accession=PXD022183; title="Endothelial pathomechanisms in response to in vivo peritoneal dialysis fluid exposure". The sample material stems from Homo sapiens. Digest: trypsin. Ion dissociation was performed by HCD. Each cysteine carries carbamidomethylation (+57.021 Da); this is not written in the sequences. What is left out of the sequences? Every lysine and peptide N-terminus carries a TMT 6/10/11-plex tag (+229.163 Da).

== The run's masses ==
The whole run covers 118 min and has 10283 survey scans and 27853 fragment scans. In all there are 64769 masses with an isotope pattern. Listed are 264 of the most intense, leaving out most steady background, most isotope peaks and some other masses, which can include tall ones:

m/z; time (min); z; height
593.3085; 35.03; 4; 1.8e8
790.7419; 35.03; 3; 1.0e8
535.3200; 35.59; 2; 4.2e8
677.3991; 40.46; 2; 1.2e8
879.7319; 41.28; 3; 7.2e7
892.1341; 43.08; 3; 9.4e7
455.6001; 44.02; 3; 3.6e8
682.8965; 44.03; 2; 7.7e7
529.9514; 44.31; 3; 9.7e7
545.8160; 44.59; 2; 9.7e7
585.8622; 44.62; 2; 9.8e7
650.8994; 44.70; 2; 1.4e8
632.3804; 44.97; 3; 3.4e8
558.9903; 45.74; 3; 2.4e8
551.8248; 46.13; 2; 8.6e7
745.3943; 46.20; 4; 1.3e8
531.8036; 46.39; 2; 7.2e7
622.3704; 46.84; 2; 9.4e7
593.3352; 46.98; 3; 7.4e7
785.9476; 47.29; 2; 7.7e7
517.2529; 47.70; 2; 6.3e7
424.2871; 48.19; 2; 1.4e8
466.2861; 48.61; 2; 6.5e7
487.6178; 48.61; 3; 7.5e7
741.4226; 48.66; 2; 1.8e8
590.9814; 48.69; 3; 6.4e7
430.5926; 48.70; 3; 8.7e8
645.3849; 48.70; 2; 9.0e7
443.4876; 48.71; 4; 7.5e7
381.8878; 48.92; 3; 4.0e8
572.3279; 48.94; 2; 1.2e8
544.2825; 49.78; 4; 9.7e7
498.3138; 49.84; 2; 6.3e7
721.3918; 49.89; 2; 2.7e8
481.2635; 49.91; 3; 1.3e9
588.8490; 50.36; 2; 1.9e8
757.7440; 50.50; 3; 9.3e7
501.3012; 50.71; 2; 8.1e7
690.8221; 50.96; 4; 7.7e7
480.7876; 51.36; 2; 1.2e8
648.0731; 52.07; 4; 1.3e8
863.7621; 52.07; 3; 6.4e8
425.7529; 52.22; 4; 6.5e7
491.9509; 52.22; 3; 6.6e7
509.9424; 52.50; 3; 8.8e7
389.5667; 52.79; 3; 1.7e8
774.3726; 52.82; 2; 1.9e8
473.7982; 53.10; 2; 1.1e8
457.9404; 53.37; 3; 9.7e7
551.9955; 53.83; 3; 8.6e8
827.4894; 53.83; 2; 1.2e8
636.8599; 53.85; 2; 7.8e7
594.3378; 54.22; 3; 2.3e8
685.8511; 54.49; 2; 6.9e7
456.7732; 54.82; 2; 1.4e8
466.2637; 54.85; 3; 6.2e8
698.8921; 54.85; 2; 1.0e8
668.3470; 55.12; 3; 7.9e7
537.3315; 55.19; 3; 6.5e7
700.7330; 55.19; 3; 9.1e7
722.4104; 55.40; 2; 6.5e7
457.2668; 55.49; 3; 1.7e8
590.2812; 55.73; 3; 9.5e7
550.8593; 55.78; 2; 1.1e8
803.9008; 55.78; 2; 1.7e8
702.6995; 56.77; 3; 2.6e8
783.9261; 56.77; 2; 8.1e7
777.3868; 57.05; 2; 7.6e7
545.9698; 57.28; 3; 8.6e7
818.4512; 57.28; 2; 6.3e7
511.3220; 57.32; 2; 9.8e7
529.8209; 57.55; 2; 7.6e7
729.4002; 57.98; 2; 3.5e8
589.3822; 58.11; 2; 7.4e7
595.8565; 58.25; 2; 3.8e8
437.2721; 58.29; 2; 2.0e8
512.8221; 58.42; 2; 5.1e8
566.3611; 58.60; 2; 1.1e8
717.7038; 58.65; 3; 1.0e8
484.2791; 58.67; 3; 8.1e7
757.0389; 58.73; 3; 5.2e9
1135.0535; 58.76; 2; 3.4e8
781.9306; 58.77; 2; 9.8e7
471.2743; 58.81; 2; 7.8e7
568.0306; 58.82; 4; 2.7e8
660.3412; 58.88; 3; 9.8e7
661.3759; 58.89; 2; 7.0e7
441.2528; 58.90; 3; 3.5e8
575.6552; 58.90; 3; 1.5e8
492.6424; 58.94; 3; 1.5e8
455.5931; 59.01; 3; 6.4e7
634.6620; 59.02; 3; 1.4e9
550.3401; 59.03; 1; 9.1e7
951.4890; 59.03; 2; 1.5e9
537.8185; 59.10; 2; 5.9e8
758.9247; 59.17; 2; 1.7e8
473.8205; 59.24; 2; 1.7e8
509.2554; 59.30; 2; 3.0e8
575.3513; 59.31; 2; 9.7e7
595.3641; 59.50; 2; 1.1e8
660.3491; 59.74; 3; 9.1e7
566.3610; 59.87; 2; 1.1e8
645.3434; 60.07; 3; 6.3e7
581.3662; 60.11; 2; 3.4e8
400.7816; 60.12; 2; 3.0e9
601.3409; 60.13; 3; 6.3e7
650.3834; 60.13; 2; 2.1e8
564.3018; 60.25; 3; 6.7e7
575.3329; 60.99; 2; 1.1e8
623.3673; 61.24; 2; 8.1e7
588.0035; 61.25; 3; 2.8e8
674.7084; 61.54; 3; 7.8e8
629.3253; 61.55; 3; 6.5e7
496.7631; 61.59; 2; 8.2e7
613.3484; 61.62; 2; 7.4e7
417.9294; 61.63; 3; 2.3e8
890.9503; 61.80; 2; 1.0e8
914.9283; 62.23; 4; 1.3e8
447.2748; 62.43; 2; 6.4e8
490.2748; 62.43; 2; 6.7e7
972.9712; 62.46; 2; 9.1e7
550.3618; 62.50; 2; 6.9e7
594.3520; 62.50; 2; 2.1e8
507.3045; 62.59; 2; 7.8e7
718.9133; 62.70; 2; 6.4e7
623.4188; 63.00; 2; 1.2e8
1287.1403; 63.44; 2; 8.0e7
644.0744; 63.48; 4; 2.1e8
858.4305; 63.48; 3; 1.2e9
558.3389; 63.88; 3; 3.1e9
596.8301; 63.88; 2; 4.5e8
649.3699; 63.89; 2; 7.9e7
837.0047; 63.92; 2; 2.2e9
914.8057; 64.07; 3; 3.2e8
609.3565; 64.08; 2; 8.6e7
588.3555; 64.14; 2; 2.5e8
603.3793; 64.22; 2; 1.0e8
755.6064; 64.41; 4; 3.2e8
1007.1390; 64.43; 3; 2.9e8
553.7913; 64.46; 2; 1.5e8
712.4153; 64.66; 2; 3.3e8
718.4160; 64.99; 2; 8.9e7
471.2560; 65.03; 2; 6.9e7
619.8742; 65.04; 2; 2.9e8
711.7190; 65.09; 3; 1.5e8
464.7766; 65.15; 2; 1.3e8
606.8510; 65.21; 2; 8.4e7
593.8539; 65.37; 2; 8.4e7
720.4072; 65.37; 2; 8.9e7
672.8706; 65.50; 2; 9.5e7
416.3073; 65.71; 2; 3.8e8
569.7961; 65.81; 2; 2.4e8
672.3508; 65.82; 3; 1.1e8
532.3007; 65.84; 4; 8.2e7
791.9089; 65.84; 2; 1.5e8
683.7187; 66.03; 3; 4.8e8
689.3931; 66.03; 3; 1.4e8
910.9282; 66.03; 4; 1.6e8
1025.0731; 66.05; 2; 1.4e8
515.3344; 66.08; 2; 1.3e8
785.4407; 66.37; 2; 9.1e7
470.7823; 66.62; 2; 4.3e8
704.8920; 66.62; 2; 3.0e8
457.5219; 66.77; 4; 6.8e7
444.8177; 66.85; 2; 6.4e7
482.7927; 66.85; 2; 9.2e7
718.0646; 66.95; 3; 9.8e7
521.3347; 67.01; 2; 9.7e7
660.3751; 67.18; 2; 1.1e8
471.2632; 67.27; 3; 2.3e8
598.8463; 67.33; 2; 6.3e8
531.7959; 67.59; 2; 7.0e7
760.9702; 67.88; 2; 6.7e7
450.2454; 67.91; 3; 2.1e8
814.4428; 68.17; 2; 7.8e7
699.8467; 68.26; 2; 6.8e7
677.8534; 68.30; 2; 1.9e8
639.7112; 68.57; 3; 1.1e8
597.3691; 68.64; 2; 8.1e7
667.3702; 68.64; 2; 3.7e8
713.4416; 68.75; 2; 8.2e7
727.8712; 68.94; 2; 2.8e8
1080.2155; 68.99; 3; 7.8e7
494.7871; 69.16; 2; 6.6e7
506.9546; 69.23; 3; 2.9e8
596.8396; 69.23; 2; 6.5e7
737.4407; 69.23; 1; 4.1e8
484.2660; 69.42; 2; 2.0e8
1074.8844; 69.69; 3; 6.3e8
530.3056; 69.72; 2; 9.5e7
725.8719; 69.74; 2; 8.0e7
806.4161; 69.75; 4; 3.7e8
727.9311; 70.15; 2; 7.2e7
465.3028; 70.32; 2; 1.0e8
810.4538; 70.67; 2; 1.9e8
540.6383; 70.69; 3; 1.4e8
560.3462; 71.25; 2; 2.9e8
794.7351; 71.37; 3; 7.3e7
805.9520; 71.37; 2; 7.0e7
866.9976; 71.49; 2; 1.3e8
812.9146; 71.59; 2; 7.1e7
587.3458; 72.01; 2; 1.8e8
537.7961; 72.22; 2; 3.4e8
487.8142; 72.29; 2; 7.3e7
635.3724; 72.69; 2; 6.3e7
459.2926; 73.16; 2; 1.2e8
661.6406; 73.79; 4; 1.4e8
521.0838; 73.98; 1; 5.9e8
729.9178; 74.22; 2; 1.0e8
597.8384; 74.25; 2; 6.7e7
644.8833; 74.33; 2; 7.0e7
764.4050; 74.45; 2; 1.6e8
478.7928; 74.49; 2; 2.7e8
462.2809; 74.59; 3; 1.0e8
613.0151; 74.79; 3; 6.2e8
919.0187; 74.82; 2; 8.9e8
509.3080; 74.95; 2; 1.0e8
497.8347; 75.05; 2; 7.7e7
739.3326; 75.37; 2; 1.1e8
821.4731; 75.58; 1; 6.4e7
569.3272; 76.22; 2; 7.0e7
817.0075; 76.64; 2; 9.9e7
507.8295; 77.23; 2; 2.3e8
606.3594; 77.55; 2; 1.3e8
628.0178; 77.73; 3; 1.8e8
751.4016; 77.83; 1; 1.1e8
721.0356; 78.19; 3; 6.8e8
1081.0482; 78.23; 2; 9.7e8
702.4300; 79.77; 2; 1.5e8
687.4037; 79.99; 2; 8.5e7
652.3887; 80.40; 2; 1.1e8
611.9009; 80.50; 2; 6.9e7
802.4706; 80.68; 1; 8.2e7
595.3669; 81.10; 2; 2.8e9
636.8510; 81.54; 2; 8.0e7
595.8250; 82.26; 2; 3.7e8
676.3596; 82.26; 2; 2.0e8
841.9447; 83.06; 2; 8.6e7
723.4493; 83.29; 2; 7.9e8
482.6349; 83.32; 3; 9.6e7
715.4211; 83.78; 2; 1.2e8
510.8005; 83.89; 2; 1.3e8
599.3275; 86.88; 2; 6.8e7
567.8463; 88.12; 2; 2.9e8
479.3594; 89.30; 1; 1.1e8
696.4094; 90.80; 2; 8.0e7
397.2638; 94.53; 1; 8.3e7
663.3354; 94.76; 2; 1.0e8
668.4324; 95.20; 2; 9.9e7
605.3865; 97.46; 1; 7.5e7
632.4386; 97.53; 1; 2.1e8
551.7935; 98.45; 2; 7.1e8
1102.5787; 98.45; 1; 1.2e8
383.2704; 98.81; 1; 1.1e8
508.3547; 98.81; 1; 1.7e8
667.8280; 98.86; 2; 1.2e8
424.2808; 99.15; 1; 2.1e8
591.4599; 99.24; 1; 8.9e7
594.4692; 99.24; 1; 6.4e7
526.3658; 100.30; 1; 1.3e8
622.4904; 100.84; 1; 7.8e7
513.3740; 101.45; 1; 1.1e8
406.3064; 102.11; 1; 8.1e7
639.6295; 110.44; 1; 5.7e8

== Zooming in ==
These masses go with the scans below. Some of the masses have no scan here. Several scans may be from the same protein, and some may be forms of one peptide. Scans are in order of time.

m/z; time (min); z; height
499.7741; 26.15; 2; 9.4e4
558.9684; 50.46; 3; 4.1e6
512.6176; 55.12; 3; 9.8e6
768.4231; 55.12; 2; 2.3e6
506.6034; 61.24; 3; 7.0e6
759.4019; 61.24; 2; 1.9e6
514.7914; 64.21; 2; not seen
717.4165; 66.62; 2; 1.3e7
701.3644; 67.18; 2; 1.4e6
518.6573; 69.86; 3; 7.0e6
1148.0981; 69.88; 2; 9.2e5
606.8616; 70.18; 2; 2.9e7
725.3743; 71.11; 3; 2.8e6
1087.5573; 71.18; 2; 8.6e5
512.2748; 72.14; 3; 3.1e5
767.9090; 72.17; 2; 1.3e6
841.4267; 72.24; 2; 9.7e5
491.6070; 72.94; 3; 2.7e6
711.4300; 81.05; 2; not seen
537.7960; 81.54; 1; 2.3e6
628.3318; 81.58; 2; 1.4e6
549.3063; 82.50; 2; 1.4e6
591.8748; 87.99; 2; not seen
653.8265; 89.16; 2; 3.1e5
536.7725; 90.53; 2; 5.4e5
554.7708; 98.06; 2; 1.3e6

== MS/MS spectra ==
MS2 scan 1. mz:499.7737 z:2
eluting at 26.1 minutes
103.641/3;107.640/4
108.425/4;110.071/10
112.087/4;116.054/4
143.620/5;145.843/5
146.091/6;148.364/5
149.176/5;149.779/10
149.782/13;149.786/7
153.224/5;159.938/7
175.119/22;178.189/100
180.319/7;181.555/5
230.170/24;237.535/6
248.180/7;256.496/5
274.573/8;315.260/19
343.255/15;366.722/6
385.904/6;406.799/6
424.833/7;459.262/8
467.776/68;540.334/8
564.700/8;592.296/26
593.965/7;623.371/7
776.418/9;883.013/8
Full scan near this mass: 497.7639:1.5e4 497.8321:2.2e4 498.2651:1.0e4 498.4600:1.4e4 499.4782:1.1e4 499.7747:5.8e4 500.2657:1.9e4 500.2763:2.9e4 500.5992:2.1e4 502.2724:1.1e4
Peak assignments: -
Rank 1: not identified

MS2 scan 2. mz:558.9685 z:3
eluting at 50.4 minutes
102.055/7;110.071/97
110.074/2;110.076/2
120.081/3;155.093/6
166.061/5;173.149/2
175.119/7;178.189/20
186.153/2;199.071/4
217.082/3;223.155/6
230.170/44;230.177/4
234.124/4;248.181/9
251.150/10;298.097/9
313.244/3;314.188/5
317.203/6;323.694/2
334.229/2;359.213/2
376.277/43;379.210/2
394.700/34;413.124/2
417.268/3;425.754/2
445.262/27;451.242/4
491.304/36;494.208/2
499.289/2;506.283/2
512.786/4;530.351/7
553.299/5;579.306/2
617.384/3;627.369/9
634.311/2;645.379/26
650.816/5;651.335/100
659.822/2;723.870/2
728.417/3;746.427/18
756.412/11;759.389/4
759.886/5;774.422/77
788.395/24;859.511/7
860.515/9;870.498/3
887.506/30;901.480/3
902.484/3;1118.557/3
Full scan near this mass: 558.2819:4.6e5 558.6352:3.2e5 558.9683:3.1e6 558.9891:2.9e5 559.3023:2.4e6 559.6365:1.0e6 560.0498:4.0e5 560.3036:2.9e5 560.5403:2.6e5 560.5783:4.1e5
Peak assignments: Imm-E (102.055) | Imm-H (110.071) | int(SE-H2O) (199.071) | int(SE) (217.082) | int(LH-CO) (223.155) | cleaved tag (230.170) | int(LH) (251.150) | int(HC) (298.097) | b1 (317.203) | y1 (376.277) | y4++ (394.700) | int(HCD) (413.124) | a2 (417.268) | b2 (445.262) | y5++ (451.242) | y2 (491.304) | b7++ (512.786) | a3 (530.351) | prec-NH3+++ (553.299) | a4 (617.384) | b4-H2O (627.369) | y3-NH3 (634.311) | b4 (645.379) | y3 (651.335) | a5 (746.427) | b5-H2O (756.412) | b5 (774.422) | y4 (788.395) | a6 (859.511) | b6 (887.506) | y5 (901.480) | y5 13C (902.484)
Rank 1: SQLSELHCDK - secure, 99%
From: Hemoglobin subunit delta (HBD, P02042) (or a close relative)

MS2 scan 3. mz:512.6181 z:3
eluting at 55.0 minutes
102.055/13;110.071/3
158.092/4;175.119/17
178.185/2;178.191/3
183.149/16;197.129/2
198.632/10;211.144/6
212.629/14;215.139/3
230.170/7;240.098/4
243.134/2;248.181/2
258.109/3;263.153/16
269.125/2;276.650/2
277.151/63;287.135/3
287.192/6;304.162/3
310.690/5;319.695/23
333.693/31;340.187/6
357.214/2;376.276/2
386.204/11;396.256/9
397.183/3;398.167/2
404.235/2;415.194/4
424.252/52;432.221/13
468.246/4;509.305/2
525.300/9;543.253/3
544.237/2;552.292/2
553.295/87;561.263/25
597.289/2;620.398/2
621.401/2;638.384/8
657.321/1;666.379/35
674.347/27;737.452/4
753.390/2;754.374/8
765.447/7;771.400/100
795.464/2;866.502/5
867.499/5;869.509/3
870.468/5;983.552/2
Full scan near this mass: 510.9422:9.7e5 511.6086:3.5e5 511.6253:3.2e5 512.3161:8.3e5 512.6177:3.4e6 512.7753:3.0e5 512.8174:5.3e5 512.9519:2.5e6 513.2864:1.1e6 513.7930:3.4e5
Peak assignments: Imm-E (102.055) | Imm-H (110.071) | y1-NH3 (158.092) | y1 (175.119) | int(PL-CO) (183.149) | int(VP) (197.129) | int(PL) (211.144) | b2++ (212.629) | int(EL-CO) (215.139) | cleaved tag (230.170) | int(EQ-H2O) (240.098) | int(EL) (243.134) | int(EQ) (258.109) | b3++ (277.151) | y2-NH3 (287.135) | b1 (287.192) | y2 (304.162) | b4++ (333.693) | int(PLE) (340.187) | y6++ (386.204) | a2 (396.256) | y3-NH3 (415.194) | b2 (424.252) | y3 (432.221) | int(PLEQ) (468.246) | a3 (525.300) | y4-H2O (543.253) | y4-NH3 (544.237) | b3 (553.295) | y4 (561.263) | int(PLEQE) (597.289) | a4 (638.384) | y5-NH3 (657.321) | b4 (666.379) | y5 (674.347) | a5 (737.452) | y6-H2O (753.390) | y6-NH3 (754.374) | b5 (765.447) | y6 (771.400) | y7 (870.468) | y8 (983.552)
Rank 1: GHELVPLEQER - secure, 99%
From: E3 ubiquitin-protein ligase TRIM47 (TRIM47, Q96LD4)

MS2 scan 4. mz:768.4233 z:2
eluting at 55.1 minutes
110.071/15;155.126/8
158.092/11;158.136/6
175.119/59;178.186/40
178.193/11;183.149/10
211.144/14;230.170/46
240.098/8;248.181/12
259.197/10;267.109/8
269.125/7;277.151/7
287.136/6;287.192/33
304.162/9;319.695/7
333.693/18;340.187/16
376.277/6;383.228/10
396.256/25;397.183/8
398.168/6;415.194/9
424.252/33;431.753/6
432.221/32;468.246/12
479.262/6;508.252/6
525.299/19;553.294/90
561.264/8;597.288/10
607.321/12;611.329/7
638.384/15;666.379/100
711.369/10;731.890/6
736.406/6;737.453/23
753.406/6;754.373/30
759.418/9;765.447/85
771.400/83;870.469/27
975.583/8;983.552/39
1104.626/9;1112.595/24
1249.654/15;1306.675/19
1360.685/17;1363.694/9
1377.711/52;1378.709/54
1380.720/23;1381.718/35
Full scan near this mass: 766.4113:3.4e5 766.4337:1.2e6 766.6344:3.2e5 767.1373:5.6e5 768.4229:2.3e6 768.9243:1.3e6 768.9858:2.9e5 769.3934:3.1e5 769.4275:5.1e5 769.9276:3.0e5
The same neutral mass as scan 3, in a different charge state and at about the same time. Recurring here: that scan's b5, y1, y2, y3, y4, y6, y7 and y8.
Peak assignments: Imm-H (110.071) | y1-NH3 (158.092) | y1 (175.119) | int(PL-CO) (183.149) | int(PL) (211.144) | cleaved tag (230.170) | a1 (259.197) | int(HE) (267.109) | y2-NH3 (287.136) | b1 (287.192) | y2 (304.162) | int(PLE) (340.187) | b5++ (383.228) | a2 (396.256) | y3-NH3 (415.194) | b2 (424.252) | b6++ (431.753) | y3 (432.221) | int(PLEQ) (468.246) | int(HELV) (479.262) | a3 (525.299) | b3 (553.294) | y4 (561.264) | int(PLEQE) (597.288) | a4 (638.384) | b4 (666.379) | a5 (737.453) | y6-NH3 (754.373) | prec-H2O++ (759.418) | b5 (765.447) | y6 (771.400) | y7 (870.469) | b7 (975.583) | y8 (983.552) | b8 (1104.626) | y9 (1112.595) | y10 (1249.654)
Rank 1: GHELVPLEQER - secure, 99%
From: E3 ubiquitin-protein ligase TRIM47 (TRIM47, Q96LD4)

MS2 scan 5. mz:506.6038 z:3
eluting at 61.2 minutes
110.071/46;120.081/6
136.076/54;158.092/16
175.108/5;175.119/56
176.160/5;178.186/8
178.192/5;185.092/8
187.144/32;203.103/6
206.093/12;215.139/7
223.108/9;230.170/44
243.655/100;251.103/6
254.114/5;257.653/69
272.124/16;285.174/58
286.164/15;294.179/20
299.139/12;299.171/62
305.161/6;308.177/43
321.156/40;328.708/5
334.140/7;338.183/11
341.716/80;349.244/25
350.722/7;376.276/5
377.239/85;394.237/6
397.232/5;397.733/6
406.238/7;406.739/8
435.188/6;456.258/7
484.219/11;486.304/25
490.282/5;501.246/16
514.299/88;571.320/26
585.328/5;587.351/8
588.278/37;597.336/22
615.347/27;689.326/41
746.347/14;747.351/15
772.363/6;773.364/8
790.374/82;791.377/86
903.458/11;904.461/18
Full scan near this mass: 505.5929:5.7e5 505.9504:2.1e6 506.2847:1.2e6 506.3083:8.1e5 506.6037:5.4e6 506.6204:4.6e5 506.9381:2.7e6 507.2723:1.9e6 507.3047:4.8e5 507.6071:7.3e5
Peak assignments: Imm-H (110.071) | Imm-F (120.081) | Imm-Y (136.076) | y1-NH3 (158.092) | int(TT-CO) (175.108) | y1 (175.119) | int(TT-H2O) (185.092) | int(TI-CO) (187.144) | int(TT) (203.103) | int(TI) (215.139) | int(SY-CO) (223.108) | cleaved tag (230.170) | int(SY) (251.103) | b2++ (257.653) | b3-H2O++ (299.171) | b3++ (308.177) | y2-NH3 (321.156) | y2 (338.183) | a1 (349.244) | b1 (377.239) | b5-H2O++ (406.238) | y3-NH3 (484.219) | a2 (486.304) | y3 (501.246) | b2 (514.299) | a3 (587.351) | y4 (588.278) | b3-H2O (597.336) | b3 (615.347) | y5 (689.326) | y6-H2O (772.363) | y6 (790.374) | y7 (903.458)
Rank 1: FHTITTSYYR - secure, 99%
From: Ras-related protein Rab-10 (RAB10, P61026)

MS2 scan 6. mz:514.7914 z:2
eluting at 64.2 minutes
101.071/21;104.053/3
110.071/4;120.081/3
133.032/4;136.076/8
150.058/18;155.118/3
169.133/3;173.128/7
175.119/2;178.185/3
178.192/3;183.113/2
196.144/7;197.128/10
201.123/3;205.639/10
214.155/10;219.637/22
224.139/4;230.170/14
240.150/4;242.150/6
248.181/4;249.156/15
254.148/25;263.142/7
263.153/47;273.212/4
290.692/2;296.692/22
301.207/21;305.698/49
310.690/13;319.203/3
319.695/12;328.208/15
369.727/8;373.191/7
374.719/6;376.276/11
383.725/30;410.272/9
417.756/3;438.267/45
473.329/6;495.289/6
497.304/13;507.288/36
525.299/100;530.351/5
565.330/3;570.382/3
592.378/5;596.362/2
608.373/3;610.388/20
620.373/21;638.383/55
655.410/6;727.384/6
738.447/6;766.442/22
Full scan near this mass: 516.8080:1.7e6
Peak assignments: Imm-Q (101.071) | Imm-M (104.053) | Imm-H (110.071) | y1 (150.058) | int(SI-CO) (173.128) | int(SI-H2O) (183.113) | int(SI) (201.123) | int(IQ-CO) (214.155) | cleaved tag (230.170) | int(IQ) (242.150) | y2 (263.142) | a1 (273.212) | b1 (301.207) | b4-H2O++ (310.690) | b4++ (319.695) | y3-H2O (373.191) | b5-H2O++ (374.719) | b5++ (383.725) | a2 (410.272) | b2 (438.267) | a3 (497.304) | b3-H2O (507.288) | b3 (525.299) | a4 (610.388) | b4-H2O (620.373) | b4 (638.383) | a5 (738.447) | b5 (766.442)
Rank 1: AHSIQIM - secure, 99%
From: Large ribosomal subunit protein eL20 (RPL18A, Q02543)

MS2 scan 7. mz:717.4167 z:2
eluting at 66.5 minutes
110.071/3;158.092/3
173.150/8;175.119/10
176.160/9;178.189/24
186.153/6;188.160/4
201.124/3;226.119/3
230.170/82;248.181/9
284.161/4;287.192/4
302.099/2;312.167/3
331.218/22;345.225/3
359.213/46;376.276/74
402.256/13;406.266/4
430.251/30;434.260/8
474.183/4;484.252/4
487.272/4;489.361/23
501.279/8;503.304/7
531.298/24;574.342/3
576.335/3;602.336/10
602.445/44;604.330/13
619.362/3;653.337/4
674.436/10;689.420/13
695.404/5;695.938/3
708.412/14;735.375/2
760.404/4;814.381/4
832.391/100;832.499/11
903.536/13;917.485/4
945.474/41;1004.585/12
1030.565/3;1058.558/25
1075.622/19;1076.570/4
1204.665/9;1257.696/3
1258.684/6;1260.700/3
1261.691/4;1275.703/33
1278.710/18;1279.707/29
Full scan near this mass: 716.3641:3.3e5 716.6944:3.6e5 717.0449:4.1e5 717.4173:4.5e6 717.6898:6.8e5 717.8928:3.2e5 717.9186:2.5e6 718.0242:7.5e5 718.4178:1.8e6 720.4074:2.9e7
Peak assignments: cleaved tag (230.170) | int(ADD) (302.099) | a1 (331.218) | b1 (359.213) | y1 (376.276) | a2 (402.256) | b2 (430.251) | y2 (489.361) | a3 (503.304) | b3 (531.298) | a4 (574.342) | b4 (602.336) | y3 (602.445) | prec-H2O++ (708.412) | b6-H2O (814.381) | b6 (832.391) | y5 (832.499) | y6 (903.536) | a7 (917.485) | b7 (945.474) | y7 (1004.585) | a8 (1030.565) | b8 (1058.558) | y8 (1075.622)
Rank 1: EATADDLIK - secure, 99%
From: DNA damage-binding protein 1 (DDB1, Q16531)

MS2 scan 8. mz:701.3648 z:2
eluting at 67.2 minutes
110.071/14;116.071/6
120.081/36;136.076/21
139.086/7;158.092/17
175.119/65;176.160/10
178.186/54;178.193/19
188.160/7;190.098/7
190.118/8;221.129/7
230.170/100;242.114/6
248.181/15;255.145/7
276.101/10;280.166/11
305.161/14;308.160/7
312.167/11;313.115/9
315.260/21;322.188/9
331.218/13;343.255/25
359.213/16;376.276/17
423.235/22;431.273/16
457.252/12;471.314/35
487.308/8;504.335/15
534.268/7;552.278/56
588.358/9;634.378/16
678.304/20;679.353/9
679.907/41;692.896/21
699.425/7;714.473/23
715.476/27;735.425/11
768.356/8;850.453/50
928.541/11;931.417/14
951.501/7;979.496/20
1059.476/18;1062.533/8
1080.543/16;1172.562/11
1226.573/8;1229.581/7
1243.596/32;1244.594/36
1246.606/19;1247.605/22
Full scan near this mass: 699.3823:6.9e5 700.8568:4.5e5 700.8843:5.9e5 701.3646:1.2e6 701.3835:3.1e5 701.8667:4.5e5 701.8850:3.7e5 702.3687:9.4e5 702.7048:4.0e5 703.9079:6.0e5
Peak assignments: Imm-F (120.081) | Imm-Y (136.076) | y1-NH3 (158.092) | y1 (175.119) | cleaved tag (230.170) | y2-NH3 (305.161) | a1 (315.260) | y2 (322.188) | b1 (343.255) | y3 (423.235) | b2 (471.314) | y4-H2O (534.268) | y4 (552.278) | b3 (634.378) | b4 (735.425) | y6 (768.356) | b5 (850.453) | y7 (931.417) | a6 (951.501) | b6 (979.496) | y8 (1059.476) | b7-H2O (1062.533) | b7 (1080.543)
Rank 1: LQYTDETFR - secure, 99%
From: Ceruloplasmin (CP, P00450)

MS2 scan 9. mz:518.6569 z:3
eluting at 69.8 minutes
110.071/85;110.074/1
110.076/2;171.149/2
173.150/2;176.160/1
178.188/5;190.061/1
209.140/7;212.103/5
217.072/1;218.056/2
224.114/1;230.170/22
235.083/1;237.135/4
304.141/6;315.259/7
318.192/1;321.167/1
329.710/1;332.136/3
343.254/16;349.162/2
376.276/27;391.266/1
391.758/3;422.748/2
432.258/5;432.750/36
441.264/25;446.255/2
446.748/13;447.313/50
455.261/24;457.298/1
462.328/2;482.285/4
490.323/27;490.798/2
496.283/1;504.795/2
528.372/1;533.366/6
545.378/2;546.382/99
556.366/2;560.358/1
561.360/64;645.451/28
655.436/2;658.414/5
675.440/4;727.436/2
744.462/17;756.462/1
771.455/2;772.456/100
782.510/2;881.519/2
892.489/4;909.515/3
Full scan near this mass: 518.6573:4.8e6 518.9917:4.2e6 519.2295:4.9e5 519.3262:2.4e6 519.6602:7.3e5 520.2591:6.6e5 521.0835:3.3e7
Peak assignments: Imm-H (110.071) | int(HV-CO) (209.140) | int(PN) (212.103) | cleaved tag (230.170) | int(HV) (237.135) | a1 (315.259) | b1 (343.254) | int(PNH) (349.162) | y1 (376.276) | y5++ (391.758) | b6-H2O++ (446.255) | b6-NH3++ (446.748) | y2 (447.313) | b6++ (455.261) | a2 (462.328) | b2 (490.323) | b7-NH3++ (496.283) | b7++ (504.795) | y3-H2O (528.372) | a3 (533.366) | y3 (546.382) | b3 (561.360) | y4 (645.451) | b4 (658.414) | a5 (744.462) | b5 (772.456) | y5 (782.510) | a6 (881.519) | b6-NH3 (892.489) | b6 (909.515)
Rank 1: IFAPNHVVAK - secure, 99%
From: Large ribosomal subunit protein eL20 (RPL18A, Q02543)

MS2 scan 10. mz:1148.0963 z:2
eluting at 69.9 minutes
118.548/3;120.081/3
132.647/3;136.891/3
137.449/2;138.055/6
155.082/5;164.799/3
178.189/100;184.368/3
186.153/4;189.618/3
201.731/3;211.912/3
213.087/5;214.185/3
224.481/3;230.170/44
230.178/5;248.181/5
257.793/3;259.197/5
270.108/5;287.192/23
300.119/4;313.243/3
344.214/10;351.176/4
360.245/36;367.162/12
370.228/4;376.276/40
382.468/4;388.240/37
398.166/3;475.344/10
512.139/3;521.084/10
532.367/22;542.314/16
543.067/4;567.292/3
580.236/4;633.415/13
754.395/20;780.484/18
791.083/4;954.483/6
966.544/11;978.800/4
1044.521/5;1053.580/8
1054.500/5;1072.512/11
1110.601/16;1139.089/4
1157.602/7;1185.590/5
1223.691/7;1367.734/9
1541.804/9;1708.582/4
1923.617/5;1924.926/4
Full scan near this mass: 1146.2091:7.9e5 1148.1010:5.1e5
Peak assignments: Imm-F (120.081) | int(PG) (155.082) | int(PD) (213.087) | cleaved tag (230.170) | a1 (259.197) | int(GPD) (270.108) | b1 (287.192) | int(PDS) (300.119) | a2 (360.245) | int(PGPD) (367.162) | b2-H2O (370.228) | y1 (376.276) | b2 (388.240) | y2 (475.344) | y3 (532.367) | b4 (542.314) | y4 (633.415) | b6 (754.395) | y5 (780.484) | y18++ (954.483) | y7 (966.544) | a10 (1044.521) | y8 (1053.580) | b10-H2O (1054.500) | b10 (1072.512) | y9 (1110.601) | prec-H2O++ (1139.089) | a11 (1157.602) | b11 (1185.590) | y10 (1223.691) | y12 (1367.734) | y14 (1541.804)
Rank 1: GTPGPDSSGSLGSGEFTGVK - secure, 99%
From: Epidermal growth factor receptor substrate 15-like 1 (EPS15L1, Q9UBC2)

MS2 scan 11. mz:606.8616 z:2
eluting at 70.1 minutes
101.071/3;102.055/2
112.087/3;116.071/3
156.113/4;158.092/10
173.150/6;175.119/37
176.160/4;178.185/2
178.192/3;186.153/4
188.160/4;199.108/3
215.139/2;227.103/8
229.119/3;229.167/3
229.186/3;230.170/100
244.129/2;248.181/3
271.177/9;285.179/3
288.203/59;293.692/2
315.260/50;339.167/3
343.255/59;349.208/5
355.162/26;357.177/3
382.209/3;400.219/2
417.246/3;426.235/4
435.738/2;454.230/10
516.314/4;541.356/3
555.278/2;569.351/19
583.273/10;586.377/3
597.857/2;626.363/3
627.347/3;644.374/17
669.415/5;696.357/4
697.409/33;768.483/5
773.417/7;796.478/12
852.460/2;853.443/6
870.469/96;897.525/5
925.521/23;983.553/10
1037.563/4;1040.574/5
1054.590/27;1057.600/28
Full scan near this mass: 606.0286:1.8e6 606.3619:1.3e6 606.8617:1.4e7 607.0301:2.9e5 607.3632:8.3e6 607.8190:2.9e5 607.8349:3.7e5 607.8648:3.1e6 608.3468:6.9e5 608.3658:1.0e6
Peak assignments: Imm-Q (101.071) | Imm-E (102.055) | Imm-R-NH3 (112.087) | y1-NH3 (158.092) | y1 (175.119) | int(PE-CO) (199.108) | int(PE) (227.103) | int(VE) (229.119) | cleaved tag (230.170) | y2-NH3 (271.177) | y2 (288.203) | a1 (315.260) | int(EQV-H2O) (339.167) | b1 (343.255) | int(PEQ) (355.162) | int(EQV) (357.177) | y3-NH3 (400.219) | y3 (417.246) | y7++ (435.738) | int(PEQV) (454.230) | y4 (516.314) | a3 (541.356) | b3 (569.351) | int(PEQVE) (583.273) | prec-H2O++ (597.857) | y5-H2O (626.363) | y5-NH3 (627.347) | y5 (644.374) | a4 (669.415) | int(PEQVEL) (696.357) | b4 (697.409) | a5 (768.483) | y6 (773.417) | b5 (796.478) | y7-H2O (852.460) | y7-NH3 (853.443) | y7 (870.469) | a6 (897.525) | b6 (925.521)
Rank 1: LPEQVELR - secure, 99%
From: Patatin-like phospholipase domain-containing protein 2 (PNPLA2, Q96AD5)

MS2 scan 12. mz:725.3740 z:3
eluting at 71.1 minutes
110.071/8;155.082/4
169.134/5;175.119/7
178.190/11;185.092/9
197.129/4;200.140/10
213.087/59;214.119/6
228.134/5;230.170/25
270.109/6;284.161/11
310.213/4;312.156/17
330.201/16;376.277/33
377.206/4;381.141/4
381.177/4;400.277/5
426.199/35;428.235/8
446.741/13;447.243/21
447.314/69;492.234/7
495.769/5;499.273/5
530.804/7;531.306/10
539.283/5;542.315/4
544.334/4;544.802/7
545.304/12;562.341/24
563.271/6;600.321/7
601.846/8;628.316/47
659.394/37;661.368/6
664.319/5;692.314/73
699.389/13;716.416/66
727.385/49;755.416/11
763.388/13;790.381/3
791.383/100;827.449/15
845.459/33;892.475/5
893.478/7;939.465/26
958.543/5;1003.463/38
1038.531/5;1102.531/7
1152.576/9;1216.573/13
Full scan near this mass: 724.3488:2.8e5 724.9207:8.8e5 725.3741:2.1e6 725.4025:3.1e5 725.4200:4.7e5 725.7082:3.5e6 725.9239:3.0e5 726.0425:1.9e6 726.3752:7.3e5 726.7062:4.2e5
Peak assignments: int(GP) (155.082) | int(VP-CO) (169.134) | int(PD-CO) (185.092) | int(VP) (197.129) | int(NI-CO) (200.140) | int(PD) (213.087) | int(VN) (214.119) | int(NI) (228.134) | cleaved tag (230.170) | int(GPD) (270.109) | int(VPD) (312.156) | y4++ (330.201) | y1 (376.277) | b1 (377.206) | int(PDVN) (426.199) | b2-CH4SO (428.235) | y2 (447.314) | b2 (492.234) | b3-CH4SO (499.273) | int(PDVNI) (539.283) | y3-H2O (544.334) | y3 (562.341) | b3 (563.271) | b4-CH4SO (628.316) | y4 (659.394) | a4 (664.319) | b4 (692.314) | y5-NH3 (699.389) | y5 (716.416) | b5-CH4SO (727.385) | a5 (763.388) | b5 (791.383) | y6-H2O (827.449) | y6 (845.459) | b7-CH4SO (939.465) | y7 (958.543) | b7 (1003.463) | b8-CH4SO (1038.531) | b8 (1102.531) | b9-CH4SO (1152.576) | b9 (1216.573)
Rank 1: M[+15.9949]DAEVPDVNIEGPDAK - secure, 99%
From: Neuroblast differentiation-associated protein AHNAK (AHNAK, Q09666)

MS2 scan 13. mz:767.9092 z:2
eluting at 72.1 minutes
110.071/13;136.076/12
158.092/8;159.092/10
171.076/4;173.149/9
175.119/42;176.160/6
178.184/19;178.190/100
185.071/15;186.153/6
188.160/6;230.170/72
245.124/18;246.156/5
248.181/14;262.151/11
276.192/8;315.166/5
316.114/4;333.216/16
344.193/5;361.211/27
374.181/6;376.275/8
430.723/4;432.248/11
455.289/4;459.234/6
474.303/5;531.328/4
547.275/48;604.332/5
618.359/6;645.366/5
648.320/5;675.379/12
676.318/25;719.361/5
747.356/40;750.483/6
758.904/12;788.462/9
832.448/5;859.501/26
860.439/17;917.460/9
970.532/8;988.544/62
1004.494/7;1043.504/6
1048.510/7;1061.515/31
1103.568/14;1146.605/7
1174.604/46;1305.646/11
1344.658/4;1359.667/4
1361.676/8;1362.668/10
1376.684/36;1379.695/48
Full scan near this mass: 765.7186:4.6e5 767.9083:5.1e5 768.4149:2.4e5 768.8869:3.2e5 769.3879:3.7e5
Peak assignments: y1-NH3 (158.092) | y1 (175.119) | cleaved tag (230.170) | y2-NH3 (245.124) | y2 (262.151) | int(LGSG) (315.166) | int(ADE) (316.114) | a1 (333.216) | y3-NH3 (344.193) | b1 (361.211) | b2 (432.248) | y4 (474.303) | y5 (531.328) | b3 (547.275) | y6 (618.359) | a4 (648.320) | y7 (675.379) | b4 (676.318) | a5 (719.361) | b5 (747.356) | prec-H2O++ (758.904) | y8 (788.462) | a6 (832.448) | y9 (859.501) | b6 (860.439) | b7 (917.460) | y10-H2O (970.532) | y10 (988.544) | b8 (1004.494) | b9-H2O (1043.504) | b9 (1061.515) | y11 (1103.568) | a10 (1146.605) | b10 (1174.604)
Rank 1: MADEALGSGLVSR - secure, 99%
From: Delta(3,5)-Delta(2,4)-dienoyl-CoA isomerase, mitochondrial (ECH1, Q13011)

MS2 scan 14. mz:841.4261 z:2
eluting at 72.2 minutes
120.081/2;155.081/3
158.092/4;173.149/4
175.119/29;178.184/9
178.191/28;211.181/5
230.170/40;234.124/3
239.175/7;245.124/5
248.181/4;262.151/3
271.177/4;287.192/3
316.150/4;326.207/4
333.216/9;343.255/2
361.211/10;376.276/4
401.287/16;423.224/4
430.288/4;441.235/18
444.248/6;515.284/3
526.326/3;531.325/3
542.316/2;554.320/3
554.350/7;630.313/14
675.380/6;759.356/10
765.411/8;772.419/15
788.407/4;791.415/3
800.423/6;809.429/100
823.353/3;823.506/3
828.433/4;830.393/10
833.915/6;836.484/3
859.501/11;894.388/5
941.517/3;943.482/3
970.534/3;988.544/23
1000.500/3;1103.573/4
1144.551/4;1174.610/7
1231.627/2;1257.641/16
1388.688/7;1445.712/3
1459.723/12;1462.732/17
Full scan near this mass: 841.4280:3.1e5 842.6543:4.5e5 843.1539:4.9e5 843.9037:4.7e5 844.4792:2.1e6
Against scan 13, the neutral mass is about 147.03 Da heavier. The peaks in common include scan 13's b1, y1, y2, y5, y7, y9, y10 and y11. Moved by the same mass: that scan's b4 to 823.353 (b5 here), b5 to 894.388 (b6 here).
Peak assignments: y1-NH3 (158.092) | y1 (175.119) | cleaved tag (230.170) | y2-NH3 (245.124) | y2 (262.151) | a1 (333.216) | b1 (361.211) | b2-CH4SO (444.248) | b3-CH4SO (515.284) | y5 (531.325) | b4-CH4SO (630.313) | y7 (675.380) | b5-CH4SO (759.356) | prec-CH4SO++ (809.429) | b5 (823.353) | b6-CH4SO (830.393) | y9 (859.501) | b6 (894.388) | b7-CH4SO (943.482) | y10-H2O (970.534) | y10 (988.544) | b8-CH4SO (1000.500) | y11 (1103.573) | b10-CH4SO (1144.551) | y12 (1174.610) | y13-CH4SO (1257.641)
Rank 1: MM[+15.9949]ADEALGSGLVSR - probable, 95%
From: Delta(3,5)-Delta(2,4)-dienoyl-CoA isomerase, mitochondrial (ECH1, Q13011)

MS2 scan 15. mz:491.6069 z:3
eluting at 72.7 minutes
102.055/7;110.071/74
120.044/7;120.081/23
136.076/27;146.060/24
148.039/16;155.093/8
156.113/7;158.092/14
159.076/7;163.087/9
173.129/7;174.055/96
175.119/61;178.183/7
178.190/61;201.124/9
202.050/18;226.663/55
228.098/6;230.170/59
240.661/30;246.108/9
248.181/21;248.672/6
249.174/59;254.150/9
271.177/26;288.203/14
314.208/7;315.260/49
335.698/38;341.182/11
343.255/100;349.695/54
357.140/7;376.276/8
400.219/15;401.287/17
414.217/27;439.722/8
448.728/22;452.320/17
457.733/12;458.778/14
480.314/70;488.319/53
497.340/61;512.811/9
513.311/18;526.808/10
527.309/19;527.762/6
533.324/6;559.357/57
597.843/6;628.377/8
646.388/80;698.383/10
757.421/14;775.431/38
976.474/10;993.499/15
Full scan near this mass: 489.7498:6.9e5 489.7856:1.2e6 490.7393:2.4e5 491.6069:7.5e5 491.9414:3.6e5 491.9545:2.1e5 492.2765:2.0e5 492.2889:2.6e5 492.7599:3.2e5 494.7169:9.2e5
Peak assignments: -
Rank 1: no peptide assigned

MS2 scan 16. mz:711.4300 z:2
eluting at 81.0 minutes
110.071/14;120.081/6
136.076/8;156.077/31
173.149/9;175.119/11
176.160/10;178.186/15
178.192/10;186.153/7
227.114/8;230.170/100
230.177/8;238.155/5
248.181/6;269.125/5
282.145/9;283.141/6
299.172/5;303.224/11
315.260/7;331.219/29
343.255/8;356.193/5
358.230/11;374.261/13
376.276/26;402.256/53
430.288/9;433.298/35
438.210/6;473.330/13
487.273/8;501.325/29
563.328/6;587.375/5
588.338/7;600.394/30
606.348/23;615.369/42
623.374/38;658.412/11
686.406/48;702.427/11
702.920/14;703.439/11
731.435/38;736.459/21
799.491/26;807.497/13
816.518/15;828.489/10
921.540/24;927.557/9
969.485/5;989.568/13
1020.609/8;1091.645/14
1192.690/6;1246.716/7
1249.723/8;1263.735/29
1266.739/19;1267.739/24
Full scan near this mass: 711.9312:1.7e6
Peak assignments: cleaved tag (230.170) | int(NAL) (299.172) | a1 (303.224) | b1 (331.219) | int(AVNA) (356.193) | a2 (374.261) | y1 (376.276) | b2 (402.256) | y2 (433.298) | a3 (473.330) | b3 (501.325) | a4 (587.375) | y3-NH3 (606.348) | b4 (615.369) | y3 (623.374) | a5 (658.412) | b5 (686.406) | prec-H2O++ (702.427) | prec-NH3++ (702.920) | y4 (736.459) | b6 (799.491) | y5 (807.497) | y6 (921.540) | b7 (989.568) | y7 (1020.609) | y8 (1091.645)
Rank 1: TAVNALW[+3.9949]GK - probable, 90%
From: Hemoglobin subunit delta (HBD, P02042) (or a close relative)

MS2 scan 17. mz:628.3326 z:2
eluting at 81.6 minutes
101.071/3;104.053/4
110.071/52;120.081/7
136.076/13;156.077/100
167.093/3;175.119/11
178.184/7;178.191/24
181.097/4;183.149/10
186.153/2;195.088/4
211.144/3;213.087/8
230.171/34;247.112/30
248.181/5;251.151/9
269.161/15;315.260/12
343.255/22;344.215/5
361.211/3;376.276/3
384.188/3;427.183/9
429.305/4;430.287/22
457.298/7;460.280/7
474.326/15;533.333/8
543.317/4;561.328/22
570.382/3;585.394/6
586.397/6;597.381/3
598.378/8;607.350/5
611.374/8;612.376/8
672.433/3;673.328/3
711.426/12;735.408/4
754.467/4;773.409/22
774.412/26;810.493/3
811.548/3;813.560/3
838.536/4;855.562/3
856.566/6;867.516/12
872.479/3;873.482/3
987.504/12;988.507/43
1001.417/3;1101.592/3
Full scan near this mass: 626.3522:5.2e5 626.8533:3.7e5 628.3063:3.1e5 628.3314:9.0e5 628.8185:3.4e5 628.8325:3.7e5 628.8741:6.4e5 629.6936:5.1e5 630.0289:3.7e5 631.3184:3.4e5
Peak assignments: Imm-M (104.053) | Imm-H (110.071) | y1 (156.077) | int(PD) (213.087) | cleaved tag (230.171) | y2-H2O (251.151) | y2 (269.161) | a1 (315.260) | b1 (343.255) | y3 (384.188) | int(PDVD) (427.183) | b2 (430.287) | a3 (533.333) | b3-H2O (543.317) | b3 (561.328) | b5 (773.409) | b6 (872.479) | b7 (987.504)
Rank 1: ISMPDVDLH - secure, 99%
From: Neuroblast differentiation-associated protein AHNAK (AHNAK, Q09666)

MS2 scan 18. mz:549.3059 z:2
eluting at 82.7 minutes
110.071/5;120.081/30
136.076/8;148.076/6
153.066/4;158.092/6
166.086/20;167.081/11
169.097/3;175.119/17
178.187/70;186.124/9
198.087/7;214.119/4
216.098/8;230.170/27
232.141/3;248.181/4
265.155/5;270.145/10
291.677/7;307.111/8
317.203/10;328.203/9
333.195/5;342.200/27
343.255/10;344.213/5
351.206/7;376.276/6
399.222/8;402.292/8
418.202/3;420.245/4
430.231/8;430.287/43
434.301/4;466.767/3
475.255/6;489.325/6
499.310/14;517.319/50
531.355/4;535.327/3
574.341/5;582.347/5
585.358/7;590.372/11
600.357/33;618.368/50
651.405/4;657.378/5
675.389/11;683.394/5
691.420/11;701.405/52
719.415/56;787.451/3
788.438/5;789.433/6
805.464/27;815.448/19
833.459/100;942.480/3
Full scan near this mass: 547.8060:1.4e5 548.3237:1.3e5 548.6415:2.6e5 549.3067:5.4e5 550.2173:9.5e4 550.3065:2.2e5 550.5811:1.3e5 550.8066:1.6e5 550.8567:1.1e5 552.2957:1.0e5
Peak assignments: Imm-F (120.081) | y1-H2O (148.076) | y1 (166.086) | int(NV-CO) (186.124) | int(TN-H2O) (198.087) | int(NV) (214.119) | int(TN) (216.098) | cleaved tag (230.170) | y2 (265.155) | b1 (317.203) | a2 (402.292) | b2 (430.287) | a3 (489.325) | b3-H2O (499.310) | b3 (517.319) | a4 (590.372) | b4-H2O (600.357) | b4 (618.368) | a5 (691.420) | b5-H2O (701.405) | b5 (719.415) | a6 (805.464) | b6-H2O (815.448) | b6 (833.459)
Rank 1: SLSTTNVF - secure, 99%
From: DNA damage-binding protein 1 (DDB1, Q16531)

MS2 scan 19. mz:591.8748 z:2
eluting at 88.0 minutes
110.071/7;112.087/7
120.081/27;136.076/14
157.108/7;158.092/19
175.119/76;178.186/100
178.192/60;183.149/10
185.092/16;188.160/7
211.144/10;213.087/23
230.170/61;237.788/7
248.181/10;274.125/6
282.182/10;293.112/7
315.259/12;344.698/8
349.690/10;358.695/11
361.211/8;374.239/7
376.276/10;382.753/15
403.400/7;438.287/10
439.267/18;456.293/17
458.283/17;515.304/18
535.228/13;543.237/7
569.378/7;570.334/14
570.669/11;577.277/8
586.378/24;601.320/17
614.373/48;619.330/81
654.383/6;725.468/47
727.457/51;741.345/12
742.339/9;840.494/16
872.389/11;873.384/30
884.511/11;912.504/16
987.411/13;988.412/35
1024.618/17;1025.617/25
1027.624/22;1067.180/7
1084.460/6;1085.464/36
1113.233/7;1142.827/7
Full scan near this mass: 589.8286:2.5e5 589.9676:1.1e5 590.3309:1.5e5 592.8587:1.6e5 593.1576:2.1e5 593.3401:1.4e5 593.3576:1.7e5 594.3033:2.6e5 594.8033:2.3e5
Peak assignments: Imm-R-NH3 (112.087) | y1-H2O (157.108) | y1-NH3 (158.092) | y1 (175.119) | cleaved tag (230.170) | int(PLA) (282.182) | a1 (315.259) | y4-H2O (438.287) | y4-NH3 (439.267) | y4 (456.293) | b2 (458.283) | b3 (515.304) | y5 (569.378) | a4 (586.378) | b4 (614.373) | y7 (725.468) | b5 (727.457) | y8 (840.494)
Rank 1: LDGVIPLAR - secure, 99%
From: Syntabulin (SYBU, Q9NX95)

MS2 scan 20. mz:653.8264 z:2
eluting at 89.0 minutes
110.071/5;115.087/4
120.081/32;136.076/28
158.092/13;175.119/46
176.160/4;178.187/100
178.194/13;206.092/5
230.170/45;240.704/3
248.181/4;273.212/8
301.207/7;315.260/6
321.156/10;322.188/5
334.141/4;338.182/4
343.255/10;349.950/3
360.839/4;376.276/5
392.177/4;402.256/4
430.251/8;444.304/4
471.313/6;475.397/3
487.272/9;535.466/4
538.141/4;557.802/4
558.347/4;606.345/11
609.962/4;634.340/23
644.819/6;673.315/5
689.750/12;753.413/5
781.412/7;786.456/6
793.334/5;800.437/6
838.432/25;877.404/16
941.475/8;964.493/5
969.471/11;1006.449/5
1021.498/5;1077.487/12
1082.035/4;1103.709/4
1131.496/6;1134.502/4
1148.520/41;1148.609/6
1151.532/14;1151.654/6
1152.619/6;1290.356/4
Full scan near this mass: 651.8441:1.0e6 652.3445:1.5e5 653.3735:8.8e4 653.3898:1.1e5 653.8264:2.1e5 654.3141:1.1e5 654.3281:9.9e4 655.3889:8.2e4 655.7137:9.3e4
Peak assignments: Imm-F (120.081) | Imm-Y (136.076) | y1-NH3 (158.092) | y1 (175.119) | cleaved tag (230.170) | a1 (273.212) | b1 (301.207) | y2-NH3 (321.156) | int(EGF) (334.141) | y2 (338.182) | a2 (402.256) | b2 (430.251) | b3 (487.272) | a4 (606.345) | b4 (634.340) | prec-H2O++ (644.819) | y5 (673.315) | a5 (753.413) | b5 (781.412) | b6 (838.432) | y7 (877.404) | a7 (941.475) | b7 (969.471) | y8 (1006.449)
Rank 1: AEGFFGMYR - secure, 99%
From: Mitochondrial glutamate carrier 2 (SLC25A18, Q9H1K4)

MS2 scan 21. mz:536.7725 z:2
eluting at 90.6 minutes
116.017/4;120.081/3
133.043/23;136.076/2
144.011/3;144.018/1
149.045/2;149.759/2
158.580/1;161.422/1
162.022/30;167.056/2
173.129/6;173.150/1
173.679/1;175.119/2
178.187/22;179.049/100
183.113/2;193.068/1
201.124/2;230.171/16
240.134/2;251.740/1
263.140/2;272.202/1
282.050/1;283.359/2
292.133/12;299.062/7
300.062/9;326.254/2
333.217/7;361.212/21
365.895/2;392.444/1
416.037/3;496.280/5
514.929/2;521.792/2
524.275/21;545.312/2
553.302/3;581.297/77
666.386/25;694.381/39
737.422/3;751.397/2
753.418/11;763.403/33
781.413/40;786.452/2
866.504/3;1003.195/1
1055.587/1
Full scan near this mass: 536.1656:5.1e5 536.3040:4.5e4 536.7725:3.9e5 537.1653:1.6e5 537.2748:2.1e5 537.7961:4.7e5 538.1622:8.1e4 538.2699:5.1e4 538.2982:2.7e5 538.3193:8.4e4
Peak assignments: Imm-C(cam) (133.043) | Imm-Y (136.076) | int(IS-CO) (173.129) | y1 (179.049) | int(IS-H2O) (183.113) | int(IS) (201.124) | cleaved tag (230.171) | y2 (292.133) | a1 (333.217) | b1 (361.212) | a2 (496.280) | b2 (524.275) | a3 (553.302) | b3 (581.297) | a4 (666.386) | b4 (694.381) | a5 (753.418) | b5-H2O (763.403) | b5 (781.413)
Rank 1: MYGISLC - secure, 99%
From: Annexin A1 (ANXA1, P04083)

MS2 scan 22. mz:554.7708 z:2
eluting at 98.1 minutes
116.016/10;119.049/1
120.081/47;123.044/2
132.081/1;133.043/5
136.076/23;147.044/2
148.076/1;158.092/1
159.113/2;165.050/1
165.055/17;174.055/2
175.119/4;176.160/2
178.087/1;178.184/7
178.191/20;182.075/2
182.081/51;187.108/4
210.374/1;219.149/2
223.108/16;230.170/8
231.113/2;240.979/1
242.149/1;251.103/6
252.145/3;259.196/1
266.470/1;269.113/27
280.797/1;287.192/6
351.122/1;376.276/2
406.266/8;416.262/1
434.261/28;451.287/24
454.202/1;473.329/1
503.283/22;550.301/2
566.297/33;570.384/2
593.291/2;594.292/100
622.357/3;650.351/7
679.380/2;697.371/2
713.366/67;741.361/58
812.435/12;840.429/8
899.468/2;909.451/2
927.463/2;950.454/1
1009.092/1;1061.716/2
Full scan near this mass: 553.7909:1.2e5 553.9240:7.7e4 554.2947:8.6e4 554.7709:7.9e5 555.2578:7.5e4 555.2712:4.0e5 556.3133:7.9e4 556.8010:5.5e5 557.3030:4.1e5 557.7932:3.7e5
Peak assignments: Imm-F (120.081) | Imm-C(cam) (133.043) | Imm-Y (136.076) | int(VS-CO) (159.113) | y1 (182.081) | int(VS) (187.108) | cleaved tag (230.170) | y2-H2O (251.103) | a1 (259.196) | y2 (269.113) | b1 (287.192) | a2 (406.266) | b2 (434.261) | a3 (566.297) | b3 (594.292) | a4 (713.366) | b4 (741.361) | a5 (812.435) | b5 (840.429) | a6 (899.468) | b6-H2O (909.451) | b6 (927.463)
Rank 1: GFCFVSY - secure, 98%
From: Aminopeptidase B (RNPEP, Q9H4A4)

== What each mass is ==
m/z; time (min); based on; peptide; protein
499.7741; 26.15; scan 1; unknown; -
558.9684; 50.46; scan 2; SQLSELHCDK; HBD (or a close relative)
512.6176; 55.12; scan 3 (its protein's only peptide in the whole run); GHELVPLEQER; TRIM47 (rests on one peptide)
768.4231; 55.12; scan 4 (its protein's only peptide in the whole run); GHELVPLEQER; TRIM47 (rests on one peptide)
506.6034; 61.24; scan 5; FHTITTSYYR; RAB10
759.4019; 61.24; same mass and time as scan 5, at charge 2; FHTITTSYYR; RAB10
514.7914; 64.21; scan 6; AHSIQIM; RPL18A
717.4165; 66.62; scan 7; EATADDLIK; DDB1
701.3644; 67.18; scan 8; LQYTDETFR; CP
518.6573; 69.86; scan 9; IFAPNHVVAK; RPL18A
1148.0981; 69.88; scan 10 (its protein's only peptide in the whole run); GTPGPDSSGSLGSGEFTGVK; EPS15L1 (rests on one peptide)
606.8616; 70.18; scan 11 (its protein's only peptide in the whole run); LPEQVELR; PNPLA2 (rests on one peptide)
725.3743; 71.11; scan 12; M[+15.9949]DAEVPDVNIEGPDAK; AHNAK
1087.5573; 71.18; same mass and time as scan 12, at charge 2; M[+15.9949]DAEVPDVNIEGPDAK; AHNAK
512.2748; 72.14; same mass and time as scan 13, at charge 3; MADEALGSGLVSR; ECH1
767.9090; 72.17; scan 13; MADEALGSGLVSR; ECH1
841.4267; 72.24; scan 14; MM[+15.9949]ADEALGSGLVSR; ECH1
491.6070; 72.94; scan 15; unknown; -
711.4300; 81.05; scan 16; TAVNALW[+3.9949]GK; HBD (or a close relative)
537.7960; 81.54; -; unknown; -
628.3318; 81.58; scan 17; ISMPDVDLH; AHNAK
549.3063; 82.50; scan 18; SLSTTNVF; DDB1
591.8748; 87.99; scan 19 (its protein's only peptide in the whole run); LDGVIPLAR; SYBU (rests on one peptide)
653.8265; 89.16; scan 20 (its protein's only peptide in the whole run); AEGFFGMYR; SLC25A18 (rests on one peptide)
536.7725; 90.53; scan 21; MYGISLC; ANXA1
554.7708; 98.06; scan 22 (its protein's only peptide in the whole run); GFCFVSY; RNPEP (rests on one peptide)

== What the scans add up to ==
- Scans 2 and 16: 2 peptides of Hemoglobin subunit delta (HBD, P02042). These scans cover residues 10-18 and 87-96 of its 147 residues.
- Scans 6 and 9: 2 peptides of Large ribosomal subunit protein eL20 (RPL18A, Q02543). These scans cover residues 32-41 and 121-127 of its 176 residues.
- Scans 7 and 18: 2 peptides of DNA damage-binding protein 1 (DDB1, Q16531). These scans cover residues 643-650 and 1123-1131 of its 1140 residues.
- Scans 12 and 17: 2 peptides of Neuroblast differentiation-associated protein AHNAK (AHNAK, Q09666). These scans cover residues 697-705 and 1418-1433 of its 5890 residues.
- Scans 13 and 14: 2 peptides of Delta(3,5)-Delta(2,4)-dienoyl-CoA isomerase, mitochondrial (ECH1, Q13011). These scans cover residues 232-245 of its 328 residues.